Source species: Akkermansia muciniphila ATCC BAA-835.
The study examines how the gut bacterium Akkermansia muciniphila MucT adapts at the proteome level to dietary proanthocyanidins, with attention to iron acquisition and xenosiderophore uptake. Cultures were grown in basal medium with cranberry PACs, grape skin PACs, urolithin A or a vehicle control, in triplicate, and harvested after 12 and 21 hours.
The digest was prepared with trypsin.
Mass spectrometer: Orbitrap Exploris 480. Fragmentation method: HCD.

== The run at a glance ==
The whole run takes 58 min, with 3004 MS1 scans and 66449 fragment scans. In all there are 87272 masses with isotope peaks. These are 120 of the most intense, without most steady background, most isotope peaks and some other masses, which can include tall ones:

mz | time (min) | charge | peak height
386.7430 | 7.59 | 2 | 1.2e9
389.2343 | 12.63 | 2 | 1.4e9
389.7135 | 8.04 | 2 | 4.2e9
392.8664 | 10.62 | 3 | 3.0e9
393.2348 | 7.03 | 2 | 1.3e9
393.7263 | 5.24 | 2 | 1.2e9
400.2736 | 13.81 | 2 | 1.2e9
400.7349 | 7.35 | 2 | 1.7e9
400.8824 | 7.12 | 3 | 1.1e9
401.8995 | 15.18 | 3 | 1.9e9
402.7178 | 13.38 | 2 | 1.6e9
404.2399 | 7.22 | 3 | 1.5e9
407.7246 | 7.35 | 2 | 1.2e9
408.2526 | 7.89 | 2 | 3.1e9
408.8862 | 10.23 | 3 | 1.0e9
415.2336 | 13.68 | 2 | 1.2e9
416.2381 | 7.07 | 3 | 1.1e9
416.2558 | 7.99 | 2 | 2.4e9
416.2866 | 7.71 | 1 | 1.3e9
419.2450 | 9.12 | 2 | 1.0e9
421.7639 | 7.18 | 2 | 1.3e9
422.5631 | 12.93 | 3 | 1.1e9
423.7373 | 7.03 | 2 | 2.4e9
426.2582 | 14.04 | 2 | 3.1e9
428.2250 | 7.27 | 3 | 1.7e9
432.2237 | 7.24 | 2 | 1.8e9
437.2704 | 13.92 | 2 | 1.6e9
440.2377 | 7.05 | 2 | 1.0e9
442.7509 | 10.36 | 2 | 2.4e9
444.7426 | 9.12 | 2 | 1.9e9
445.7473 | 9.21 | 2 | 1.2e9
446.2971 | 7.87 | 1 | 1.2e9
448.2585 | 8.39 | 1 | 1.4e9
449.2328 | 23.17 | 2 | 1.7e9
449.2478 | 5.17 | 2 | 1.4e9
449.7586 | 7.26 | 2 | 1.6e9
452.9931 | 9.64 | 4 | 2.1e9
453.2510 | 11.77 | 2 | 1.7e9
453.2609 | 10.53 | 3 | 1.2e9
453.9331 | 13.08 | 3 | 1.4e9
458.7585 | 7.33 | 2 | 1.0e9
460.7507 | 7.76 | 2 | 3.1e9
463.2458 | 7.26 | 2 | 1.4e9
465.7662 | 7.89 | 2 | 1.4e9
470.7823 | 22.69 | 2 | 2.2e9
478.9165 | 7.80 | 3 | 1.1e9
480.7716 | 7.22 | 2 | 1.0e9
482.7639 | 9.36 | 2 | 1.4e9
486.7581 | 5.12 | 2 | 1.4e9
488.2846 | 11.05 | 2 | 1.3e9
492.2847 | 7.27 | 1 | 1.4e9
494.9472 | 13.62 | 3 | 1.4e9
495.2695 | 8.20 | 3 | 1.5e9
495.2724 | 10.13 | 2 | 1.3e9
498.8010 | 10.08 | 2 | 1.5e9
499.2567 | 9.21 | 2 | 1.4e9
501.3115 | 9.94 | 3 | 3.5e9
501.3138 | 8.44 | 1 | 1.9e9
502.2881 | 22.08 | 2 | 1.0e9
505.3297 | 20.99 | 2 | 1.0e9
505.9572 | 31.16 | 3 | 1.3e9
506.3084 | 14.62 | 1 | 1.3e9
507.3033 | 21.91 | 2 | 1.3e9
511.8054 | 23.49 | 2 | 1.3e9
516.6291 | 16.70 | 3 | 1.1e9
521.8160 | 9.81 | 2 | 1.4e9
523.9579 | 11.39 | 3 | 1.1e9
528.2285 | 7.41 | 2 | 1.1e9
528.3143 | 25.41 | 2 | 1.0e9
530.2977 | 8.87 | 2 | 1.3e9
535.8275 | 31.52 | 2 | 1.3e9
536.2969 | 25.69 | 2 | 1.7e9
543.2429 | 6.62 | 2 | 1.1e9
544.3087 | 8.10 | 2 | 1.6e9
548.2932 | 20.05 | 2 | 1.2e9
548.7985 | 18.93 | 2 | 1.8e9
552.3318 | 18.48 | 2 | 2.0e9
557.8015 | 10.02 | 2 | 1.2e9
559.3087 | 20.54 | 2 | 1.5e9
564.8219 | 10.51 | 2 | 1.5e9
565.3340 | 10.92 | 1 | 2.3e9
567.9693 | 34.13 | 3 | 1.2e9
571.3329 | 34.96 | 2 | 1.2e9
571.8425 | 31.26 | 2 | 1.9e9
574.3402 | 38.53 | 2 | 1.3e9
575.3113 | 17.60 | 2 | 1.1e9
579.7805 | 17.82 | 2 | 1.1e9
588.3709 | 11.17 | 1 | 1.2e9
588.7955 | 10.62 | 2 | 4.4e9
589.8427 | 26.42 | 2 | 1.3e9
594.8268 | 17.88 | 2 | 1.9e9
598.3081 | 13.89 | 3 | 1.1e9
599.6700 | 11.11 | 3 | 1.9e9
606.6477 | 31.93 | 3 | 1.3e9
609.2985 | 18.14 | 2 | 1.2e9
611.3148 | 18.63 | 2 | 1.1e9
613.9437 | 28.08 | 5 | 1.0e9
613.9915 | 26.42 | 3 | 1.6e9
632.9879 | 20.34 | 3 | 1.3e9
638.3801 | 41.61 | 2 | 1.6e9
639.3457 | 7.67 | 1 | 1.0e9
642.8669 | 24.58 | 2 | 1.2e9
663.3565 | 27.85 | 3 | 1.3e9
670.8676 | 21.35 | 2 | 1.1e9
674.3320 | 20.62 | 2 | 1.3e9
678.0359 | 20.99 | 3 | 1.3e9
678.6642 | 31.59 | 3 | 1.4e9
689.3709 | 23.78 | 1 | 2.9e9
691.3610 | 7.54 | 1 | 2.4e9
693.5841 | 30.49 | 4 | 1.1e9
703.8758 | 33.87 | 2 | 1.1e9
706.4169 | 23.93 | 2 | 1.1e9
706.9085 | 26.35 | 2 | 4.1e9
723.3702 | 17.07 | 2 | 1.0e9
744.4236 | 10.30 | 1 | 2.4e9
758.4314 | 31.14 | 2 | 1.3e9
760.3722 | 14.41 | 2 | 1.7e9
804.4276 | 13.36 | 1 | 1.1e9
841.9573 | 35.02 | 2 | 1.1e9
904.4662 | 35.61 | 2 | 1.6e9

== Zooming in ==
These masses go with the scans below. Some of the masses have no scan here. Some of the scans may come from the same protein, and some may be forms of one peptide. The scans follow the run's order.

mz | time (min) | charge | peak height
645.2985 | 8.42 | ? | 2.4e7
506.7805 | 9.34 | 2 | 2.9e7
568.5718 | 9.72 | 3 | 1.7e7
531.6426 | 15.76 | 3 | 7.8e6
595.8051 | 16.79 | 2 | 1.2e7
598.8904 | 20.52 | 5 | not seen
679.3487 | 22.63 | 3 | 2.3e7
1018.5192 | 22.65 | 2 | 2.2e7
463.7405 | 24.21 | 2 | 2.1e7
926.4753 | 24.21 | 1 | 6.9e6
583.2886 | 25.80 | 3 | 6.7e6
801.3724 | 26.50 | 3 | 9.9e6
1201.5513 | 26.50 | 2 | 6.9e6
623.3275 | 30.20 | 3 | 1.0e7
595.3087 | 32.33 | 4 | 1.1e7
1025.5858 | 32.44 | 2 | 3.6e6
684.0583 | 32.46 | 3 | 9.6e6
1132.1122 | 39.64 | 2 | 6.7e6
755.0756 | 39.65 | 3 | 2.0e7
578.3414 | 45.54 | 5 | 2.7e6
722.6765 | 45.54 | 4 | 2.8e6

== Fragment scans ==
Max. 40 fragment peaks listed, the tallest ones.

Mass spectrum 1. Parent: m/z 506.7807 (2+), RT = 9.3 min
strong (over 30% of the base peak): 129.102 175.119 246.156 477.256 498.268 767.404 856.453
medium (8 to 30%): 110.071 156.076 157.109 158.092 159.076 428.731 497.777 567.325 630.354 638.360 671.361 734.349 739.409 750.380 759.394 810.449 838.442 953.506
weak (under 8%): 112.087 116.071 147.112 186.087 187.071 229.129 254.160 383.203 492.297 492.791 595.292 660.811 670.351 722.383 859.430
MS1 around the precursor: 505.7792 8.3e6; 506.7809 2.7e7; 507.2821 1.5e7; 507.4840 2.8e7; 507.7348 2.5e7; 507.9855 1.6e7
Proposed peptides:
1. RPEALAEAR [99%]
Identified fragments: {"112.087": "R-NH3 immonium", "157.109": "y1-H2O+", "158.092": "y1-NH3+", "175.119": "y1+", "229.129": "y2-NH3+", "246.156": "y2+", "254.160": "b2+", "383.203": "b3+", "428.731": "y8++", "497.777": "parent-H2O++", "498.268": "parent-NH3++", "567.325": "b5+", "630.354": "y6+", "638.360": "b6+", "739.409": "a7+", "750.380": "b7-NH3+", "759.394": "y7+", "767.404": "b7+", "810.449": "a8+", "838.442": "b8+", "856.453": "y8+"}

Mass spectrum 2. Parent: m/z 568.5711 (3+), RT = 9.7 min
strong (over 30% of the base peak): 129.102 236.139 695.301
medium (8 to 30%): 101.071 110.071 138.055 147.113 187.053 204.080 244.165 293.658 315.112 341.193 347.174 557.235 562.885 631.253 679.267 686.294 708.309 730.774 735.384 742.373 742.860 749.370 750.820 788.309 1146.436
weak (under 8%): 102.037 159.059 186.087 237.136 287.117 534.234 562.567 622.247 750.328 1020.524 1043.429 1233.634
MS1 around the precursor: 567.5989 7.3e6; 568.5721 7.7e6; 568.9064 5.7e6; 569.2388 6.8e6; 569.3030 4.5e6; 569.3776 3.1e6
Proposed peptides: not identified

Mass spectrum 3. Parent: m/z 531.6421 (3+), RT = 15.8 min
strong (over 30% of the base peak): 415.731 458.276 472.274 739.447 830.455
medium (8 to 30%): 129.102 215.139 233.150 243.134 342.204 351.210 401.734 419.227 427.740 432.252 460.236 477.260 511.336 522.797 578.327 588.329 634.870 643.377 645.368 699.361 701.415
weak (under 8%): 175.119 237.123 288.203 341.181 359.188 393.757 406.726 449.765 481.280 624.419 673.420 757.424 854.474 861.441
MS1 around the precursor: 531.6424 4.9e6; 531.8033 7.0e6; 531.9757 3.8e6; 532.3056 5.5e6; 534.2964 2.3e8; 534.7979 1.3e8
Proposed peptides:
1. IRQLLDPNGPDVKK [90%]
Identified fragments: {"129.102": "y1-H2O+", "342.204": "internal LLD", "419.227": "y8-NH3++", "427.740": "y8++", "472.274": "y4-NH3+", "511.336": "b4+", "624.419": "b5+", "643.377": "y6+", "739.447": "b6+", "757.424": "y7+", "854.474": "y8+"}

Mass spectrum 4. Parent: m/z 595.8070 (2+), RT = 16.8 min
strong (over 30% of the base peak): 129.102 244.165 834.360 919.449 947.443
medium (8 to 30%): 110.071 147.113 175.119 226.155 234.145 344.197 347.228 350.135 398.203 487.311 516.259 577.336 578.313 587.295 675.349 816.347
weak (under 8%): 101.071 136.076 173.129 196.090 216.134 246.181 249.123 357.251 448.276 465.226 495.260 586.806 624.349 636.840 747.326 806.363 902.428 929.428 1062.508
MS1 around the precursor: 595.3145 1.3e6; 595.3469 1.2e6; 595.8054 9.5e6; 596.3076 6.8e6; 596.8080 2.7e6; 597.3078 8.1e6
Proposed peptides:
1. RLMDC[Propionamide]GSLPK [75%]
2. other [25%]
Identified fragments: {"129.102": "y1-H2O+", "147.113": "y1+", "226.155": "y2-H2O+", "244.165": "y2+", "357.251": "y3+", "516.259": "b4+", "587.295": "parent-NH3++", "675.349": "y6+", "747.326": "b6+", "806.363": "a7+", "816.347": "b7-H2O+", "834.360": "b7+", "919.449": "a8+", "929.428": "b8-H2O+", "947.443": "b8+"}

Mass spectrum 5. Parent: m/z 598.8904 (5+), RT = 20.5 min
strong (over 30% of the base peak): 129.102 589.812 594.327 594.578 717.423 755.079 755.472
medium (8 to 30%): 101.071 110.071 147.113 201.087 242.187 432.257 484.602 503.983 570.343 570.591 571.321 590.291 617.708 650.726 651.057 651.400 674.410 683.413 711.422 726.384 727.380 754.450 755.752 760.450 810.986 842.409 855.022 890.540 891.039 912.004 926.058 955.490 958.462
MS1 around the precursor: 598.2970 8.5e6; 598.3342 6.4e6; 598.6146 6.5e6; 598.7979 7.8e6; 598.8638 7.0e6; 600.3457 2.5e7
Proposed peptides: none found

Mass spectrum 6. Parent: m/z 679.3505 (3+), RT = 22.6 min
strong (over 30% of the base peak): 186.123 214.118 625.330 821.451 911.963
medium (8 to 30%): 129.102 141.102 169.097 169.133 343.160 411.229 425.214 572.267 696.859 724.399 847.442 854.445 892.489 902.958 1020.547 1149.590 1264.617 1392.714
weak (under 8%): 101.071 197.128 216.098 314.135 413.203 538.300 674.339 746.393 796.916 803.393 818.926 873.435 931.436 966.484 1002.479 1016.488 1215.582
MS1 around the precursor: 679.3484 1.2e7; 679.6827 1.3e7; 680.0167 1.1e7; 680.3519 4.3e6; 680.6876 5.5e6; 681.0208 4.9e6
Proposed peptides:
1. NVETTVKDEQAPVSIYSR [99%]
Identified fragments: {"101.071": "Q immonium", "141.102": "internal AP-CO", "169.097": "internal AP", "169.133": "internal PV-CO", "186.123": "a2+", "197.128": "internal PV", "214.118": "b2+", "343.160": "b3+", "411.229": "y7++", "425.214": "y3+", "538.300": "y4+", "625.330": "y5+", "696.859": "y12++", "724.399": "y6+", "746.393": "y13++", "796.916": "y14++", "821.451": "y7+", "847.442": "y15++", "892.489": "y8+", "902.958": "y16-H2O++", "911.963": "y16++", "1016.488": "b9+", "1020.547": "y9+", "1149.590": "y10+", "1215.582": "b11+", "1264.617": "y11+", "1392.714": "y12+"}

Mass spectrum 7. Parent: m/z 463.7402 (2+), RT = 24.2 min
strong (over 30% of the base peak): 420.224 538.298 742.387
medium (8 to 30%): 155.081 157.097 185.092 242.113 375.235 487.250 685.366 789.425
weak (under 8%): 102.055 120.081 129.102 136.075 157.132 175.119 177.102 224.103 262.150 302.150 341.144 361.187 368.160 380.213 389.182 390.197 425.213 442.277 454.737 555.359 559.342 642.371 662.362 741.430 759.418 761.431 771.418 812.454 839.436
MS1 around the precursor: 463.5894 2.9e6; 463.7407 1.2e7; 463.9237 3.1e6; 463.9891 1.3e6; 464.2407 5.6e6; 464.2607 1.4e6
Proposed peptides:
1. SPGFYLSR [99%]
Identified fragments: {"120.081": "F immonium", "136.075": "Y immonium", "155.081": "internal PG", "157.097": "a2+", "175.119": "y1+", "185.092": "b2+", "224.103": "b3-H2O+", "242.113": "b3+", "262.150": "y2+", "302.150": "internal PGF", "361.187": "a4+", "368.160": "internal GFY", "375.235": "y3+", "389.182": "b4+", "420.224": "y7++", "454.737": "parent-H2O++", "538.298": "y4+", "685.366": "y5+", "742.387": "y6+", "839.436": "y7+"}

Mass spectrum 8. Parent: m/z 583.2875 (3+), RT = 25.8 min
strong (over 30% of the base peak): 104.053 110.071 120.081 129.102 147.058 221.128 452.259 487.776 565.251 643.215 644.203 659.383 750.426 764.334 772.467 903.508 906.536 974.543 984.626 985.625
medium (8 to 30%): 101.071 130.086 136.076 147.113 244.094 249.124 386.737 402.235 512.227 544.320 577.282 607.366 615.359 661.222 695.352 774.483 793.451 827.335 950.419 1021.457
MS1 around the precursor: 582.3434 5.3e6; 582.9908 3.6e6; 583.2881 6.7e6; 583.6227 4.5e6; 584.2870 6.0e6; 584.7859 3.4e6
Proposed peptides:
1. QDC[Propionamide]NELAMLTRPGTK [70%]
2. other [30%]
Identified fragments: {"101.071": "a1+", "104.053": "M immonium", "129.102": "y1-H2O+", "130.086": "y1-NH3+", "147.113": "y1+", "244.094": "b2+", "386.737": "y7++", "402.235": "y4+", "452.259": "y8++", "487.776": "y9++", "544.320": "y10++", "577.282": "parent-H2O+++", "643.215": "b5-H2O+", "644.203": "b5-NH3+", "659.383": "y6+", "661.222": "b5+", "772.467": "y7+", "827.335": "b7-H2O+", "903.508": "y8+", "974.543": "y9+"}

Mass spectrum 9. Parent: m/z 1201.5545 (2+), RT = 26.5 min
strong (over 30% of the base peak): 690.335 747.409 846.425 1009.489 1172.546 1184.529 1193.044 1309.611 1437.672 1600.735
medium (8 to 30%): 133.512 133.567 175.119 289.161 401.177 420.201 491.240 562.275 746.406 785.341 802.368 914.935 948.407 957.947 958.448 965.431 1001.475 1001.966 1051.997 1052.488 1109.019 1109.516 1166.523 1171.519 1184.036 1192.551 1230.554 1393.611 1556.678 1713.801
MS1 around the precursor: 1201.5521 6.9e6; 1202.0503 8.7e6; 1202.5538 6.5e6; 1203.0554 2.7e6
Proposed peptides:
1. ANNTSSNLYQHYYGVQAAMNR [99%]
Identified fragments: {"175.119": "y1+", "289.161": "y2+", "401.177": "b4+", "420.201": "y3+", "491.240": "y4+", "562.275": "y5+", "690.335": "y6+", "785.341": "b8-NH3+", "802.368": "b8+", "846.425": "y8+", "948.407": "b9-NH3+", "957.947": "y16++", "958.448": "y16++ isotope", "965.431": "b9+", "1001.475": "y17++", "1009.489": "y9+", "1051.997": "y18++", "1109.019": "y19++", "1109.516": "y19++ isotope", "1172.546": "y10+", "1192.551": "parent-H2O++", "1193.044": "parent-NH3++", "1230.554": "b11+", "1309.611": "y11+", "1393.611": "b12+", "1437.672": "y12+", "1556.678": "b13+", "1600.735": "y13+", "1713.801": "y14+"}

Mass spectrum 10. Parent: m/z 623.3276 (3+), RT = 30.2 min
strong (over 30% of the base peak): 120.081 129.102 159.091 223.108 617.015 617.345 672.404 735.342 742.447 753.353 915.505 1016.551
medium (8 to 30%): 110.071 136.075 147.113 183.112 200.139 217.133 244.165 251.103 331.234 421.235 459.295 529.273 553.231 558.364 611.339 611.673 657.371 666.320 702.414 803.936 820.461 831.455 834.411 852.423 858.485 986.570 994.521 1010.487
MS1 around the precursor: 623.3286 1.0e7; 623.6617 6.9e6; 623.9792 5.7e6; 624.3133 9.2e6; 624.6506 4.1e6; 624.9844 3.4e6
Proposed peptides:
1. AGAHTDLSVTGWNVQALK [99%]
Identified fragments: {"110.071": "H immonium", "129.102": "y1-H2O+", "147.113": "y1+", "159.091": "W immonium", "331.234": "y3+", "421.235": "y7-NH3++", "459.295": "y4+", "553.231": "b6+", "558.364": "y5+", "666.320": "b7+", "672.404": "y6+", "735.342": "b8-H2O+", "753.353": "b8+", "834.411": "b9-H2O+", "852.423": "b9+", "858.485": "y7+", "915.505": "y8+", "1010.487": "b11+", "1016.551": "y9+"}

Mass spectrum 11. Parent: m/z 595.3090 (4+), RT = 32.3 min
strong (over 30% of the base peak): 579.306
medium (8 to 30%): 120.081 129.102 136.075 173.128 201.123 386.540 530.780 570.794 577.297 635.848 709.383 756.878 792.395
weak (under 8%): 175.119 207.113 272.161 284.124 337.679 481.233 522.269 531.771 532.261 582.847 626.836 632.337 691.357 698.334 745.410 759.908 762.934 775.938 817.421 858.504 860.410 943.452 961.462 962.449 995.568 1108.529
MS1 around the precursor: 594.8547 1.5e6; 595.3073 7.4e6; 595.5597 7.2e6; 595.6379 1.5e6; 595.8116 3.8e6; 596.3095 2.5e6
Proposed peptides:
1. VKGEYPADTFLPPFENRLER [90%]
Identified fragments: {"120.081": "F immonium", "136.075": "Y immonium", "175.119": "y1+", "284.124": "internal PAD", "337.679": "b6++", "386.540": "y9+++", "481.233": "b9++", "522.269": "y8-NH3++", "530.780": "y8++", "570.794": "y9-NH3++", "577.297": "b5+", "579.306": "y9++", "635.848": "y10++", "709.383": "y11++", "759.908": "y12++", "817.421": "y13++", "860.410": "b8+", "943.452": "b9-H2O+", "961.462": "b9+", "1108.529": "b10+"}

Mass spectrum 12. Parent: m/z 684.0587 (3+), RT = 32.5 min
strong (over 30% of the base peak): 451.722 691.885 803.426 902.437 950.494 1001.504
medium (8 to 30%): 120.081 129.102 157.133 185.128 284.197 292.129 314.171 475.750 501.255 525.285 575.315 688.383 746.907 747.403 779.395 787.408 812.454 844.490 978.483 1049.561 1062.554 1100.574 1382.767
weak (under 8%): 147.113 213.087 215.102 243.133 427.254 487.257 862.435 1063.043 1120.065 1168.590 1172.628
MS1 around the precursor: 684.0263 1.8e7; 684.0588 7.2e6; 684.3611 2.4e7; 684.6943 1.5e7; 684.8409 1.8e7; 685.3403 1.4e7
Proposed peptides:
1. ALELLQPLAEQGGVVGKEAK [90%]
Identified fragments: {"129.102": "y1-H2O+", "147.113": "y1+", "157.133": "a2+", "185.128": "b2+", "314.171": "b3+", "427.254": "b4+", "691.885": "y14++", "746.907": "y15-H2O++", "747.403": "y15-NH3++", "812.454": "y16++", "844.490": "y9+", "1172.628": "y12+", "1382.767": "y14+"}
Looks chimeric with: TERPGFVDVVFDINEGKK, 3+, precursor 684.03. Ions: y5+ 575.315, b7+ 787.408, y7+ 803.426, b8+ 902.437, y8+ 950.494, b9+ 1001.504, y9+ 1049.561, b10+ 1100.574

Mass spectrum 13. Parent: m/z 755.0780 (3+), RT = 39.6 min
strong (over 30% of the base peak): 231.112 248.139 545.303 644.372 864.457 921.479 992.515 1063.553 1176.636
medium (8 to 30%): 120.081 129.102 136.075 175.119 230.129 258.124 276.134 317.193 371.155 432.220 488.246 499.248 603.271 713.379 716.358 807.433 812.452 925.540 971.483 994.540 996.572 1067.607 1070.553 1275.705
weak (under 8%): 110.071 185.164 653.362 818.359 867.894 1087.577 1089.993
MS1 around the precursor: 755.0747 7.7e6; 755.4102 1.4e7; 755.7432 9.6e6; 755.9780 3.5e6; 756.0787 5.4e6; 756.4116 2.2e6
Proposed peptides:
1. QFPSADKTLVLAAGGYVIDAAR [99%]
Identified fragments: {"120.081": "F immonium", "136.075": "Y immonium", "175.119": "y1+", "248.139": "a2+", "258.124": "b2-H2O+", "276.134": "b2+", "317.193": "y3+", "371.155": "internal PSAD", "432.220": "y4+", "488.246": "y10-NH3++", "499.248": "internal PSADK", "545.303": "y5+", "644.372": "y6+", "807.433": "y7+", "864.457": "y8+", "921.479": "y9+", "971.483": "b9-NH3+", "992.515": "y10+", "994.540": "y20++", "1063.553": "y11+", "1070.553": "b10-NH3+", "1087.577": "b10+", "1176.636": "y12+", "1275.705": "y13+"}

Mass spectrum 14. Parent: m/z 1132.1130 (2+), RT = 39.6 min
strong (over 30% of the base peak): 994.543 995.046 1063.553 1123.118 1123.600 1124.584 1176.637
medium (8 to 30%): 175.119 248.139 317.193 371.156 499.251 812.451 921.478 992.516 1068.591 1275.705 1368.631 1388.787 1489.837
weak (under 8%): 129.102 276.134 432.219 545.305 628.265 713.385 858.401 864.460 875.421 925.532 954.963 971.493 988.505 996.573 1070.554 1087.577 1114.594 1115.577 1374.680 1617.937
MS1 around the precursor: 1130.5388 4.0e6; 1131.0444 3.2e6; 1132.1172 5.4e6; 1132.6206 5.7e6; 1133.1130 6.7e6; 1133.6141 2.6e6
The same neutral mass as scan 13, at another charge and at about the same time. Shared peaks include that scan's y5+, y8+, y9+, y10+, y11+, y12+, y13+ and y20++.
Proposed peptides:
1. QFPSADKTLVLAAGGYVIDAAR [99%]
Identified fragments: {"175.119": "y1+", "248.139": "a2+", "276.134": "b2+", "317.193": "y3+", "371.156": "internal PSAD", "432.219": "y4+", "499.251": "internal PSADK", "545.305": "y5+", "858.401": "b8-NH3+", "864.460": "y8+", "875.421": "b8+", "921.478": "y9+", "988.505": "b9+", "992.516": "y10+", "994.543": "y20++", "995.046": "y20++ isotope", "1063.553": "y11+", "1070.554": "b10-NH3+", "1087.577": "b10+", "1123.600": "parent-NH3++", "1176.637": "y12+", "1275.705": "y13+", "1388.787": "y14+", "1489.837": "y15+", "1617.937": "y16+"}

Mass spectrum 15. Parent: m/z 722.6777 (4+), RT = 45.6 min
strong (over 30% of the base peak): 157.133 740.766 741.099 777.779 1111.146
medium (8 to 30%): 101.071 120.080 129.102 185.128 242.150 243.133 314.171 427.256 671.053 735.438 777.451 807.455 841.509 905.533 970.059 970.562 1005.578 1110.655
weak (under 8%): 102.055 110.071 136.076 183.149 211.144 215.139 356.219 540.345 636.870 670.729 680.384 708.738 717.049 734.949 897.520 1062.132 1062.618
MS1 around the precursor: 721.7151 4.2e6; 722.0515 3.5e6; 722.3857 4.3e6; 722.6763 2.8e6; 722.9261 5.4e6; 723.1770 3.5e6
Compared with scan 12, this peptide measures about 837.53 Da heavier. The peaks in common include that scan's b2+, b3+ and b4+. Moved by the same mass, divided by the ion's charge: scan 12's y14++ to 1110.655 (y21++ here).
Proposed peptides:
1. ALELLQPLAEQGGVVGKEAKELIGRLR [90%]
Identified fragments: {"101.071": "Q immonium", "102.055": "E immonium", "157.133": "a2+", "183.149": "internal PL-CO", "185.128": "b2+", "211.144": "internal PL", "215.139": "internal LE-CO", "242.150": "internal LQ", "243.133": "internal LE", "314.171": "b3+", "356.219": "internal LEL", "427.256": "b4+", "540.345": "b5+", "670.729": "y19+++", "734.949": "y13++", "740.766": "y21+++", "741.099": "y21+++ isotope", "841.509": "y16++", "905.533": "y17++", "970.059": "y18++", "970.562": "y18++ isotope", "1005.578": "y19++", "1062.132": "y20++", "1110.655": "y21++"}

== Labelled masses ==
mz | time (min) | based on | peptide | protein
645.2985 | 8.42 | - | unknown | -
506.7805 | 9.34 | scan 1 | RPEALAEAR | LysM domain-containing protein (B2UQS4)
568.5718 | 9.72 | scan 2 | unknown | -
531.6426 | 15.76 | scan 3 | IRQLLDPNGPDVKK | LysM domain-containing protein (B2UQS4)
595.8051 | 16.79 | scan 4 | RLMDC[Propionamide]GSLPK (uncertain) | LysM domain-containing protein (B2UQS4), if the peptide is right
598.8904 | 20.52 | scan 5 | unknown | -
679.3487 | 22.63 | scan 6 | NVETTVKDEQAPVSIYSR | LysM domain-containing protein (B2UQS4)
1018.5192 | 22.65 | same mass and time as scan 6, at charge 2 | NVETTVKDEQAPVSIYSR | LysM domain-containing protein (B2UQS4)
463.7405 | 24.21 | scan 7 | SPGFYLSR | LysM domain-containing protein (B2UQS4)
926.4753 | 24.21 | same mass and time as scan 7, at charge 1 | SPGFYLSR | LysM domain-containing protein (B2UQS4)
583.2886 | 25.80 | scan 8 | QDC[Propionamide]NELAMLTRPGTK (uncertain) | LysM domain-containing protein (B2UQS4), if the peptide is right
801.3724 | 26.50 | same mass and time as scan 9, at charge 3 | ANNTSSNLYQHYYGVQAAMNR | Terpene cyclase/mutase family protein (B2UR65)
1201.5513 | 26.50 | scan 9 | ANNTSSNLYQHYYGVQAAMNR | Terpene cyclase/mutase family protein (B2UR65)
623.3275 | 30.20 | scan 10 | AGAHTDLSVTGWNVQALK | Terpene cyclase/mutase family protein (B2UR65)
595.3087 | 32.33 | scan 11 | VKGEYPADTFLPPFENRLER | Dihydrofolate reductase (B2UP70)
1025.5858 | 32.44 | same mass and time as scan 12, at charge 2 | ALELLQPLAEQGGVVGKEAK | LysM domain-containing protein (B2UQS4)
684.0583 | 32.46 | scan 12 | ALELLQPLAEQGGVVGKEAK | LysM domain-containing protein (B2UQS4)
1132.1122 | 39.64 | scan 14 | QFPSADKTLVLAAGGYVIDAAR | LysM domain-containing protein (B2UQS4)
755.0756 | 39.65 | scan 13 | QFPSADKTLVLAAGGYVIDAAR | LysM domain-containing protein (B2UQS4)
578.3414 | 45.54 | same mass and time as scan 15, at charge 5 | ALELLQPLAEQGGVVGKEAKELIGRLR | LysM domain-containing protein (B2UQS4)
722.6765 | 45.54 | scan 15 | ALELLQPLAEQGGVVGKEAKELIGRLR | LysM domain-containing protein (B2UQS4)

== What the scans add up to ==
- Scans 1, 3, 6, 7, 12, 13, 14 and 15: 7 peptides of LysM domain-containing protein (Amuc_0977, B2UQS4). These scans cover residues 23-31, 42-82, 165-204 and 209-216 of its 242 residues. Scans 4 and 8 may belong here too.
- Scans 9 and 10: 2 peptides of Terpene cyclase/mutase family protein (Amuc_1124, B2UR65). These scans cover residues 305-322 and 411-431 of its 507 residues.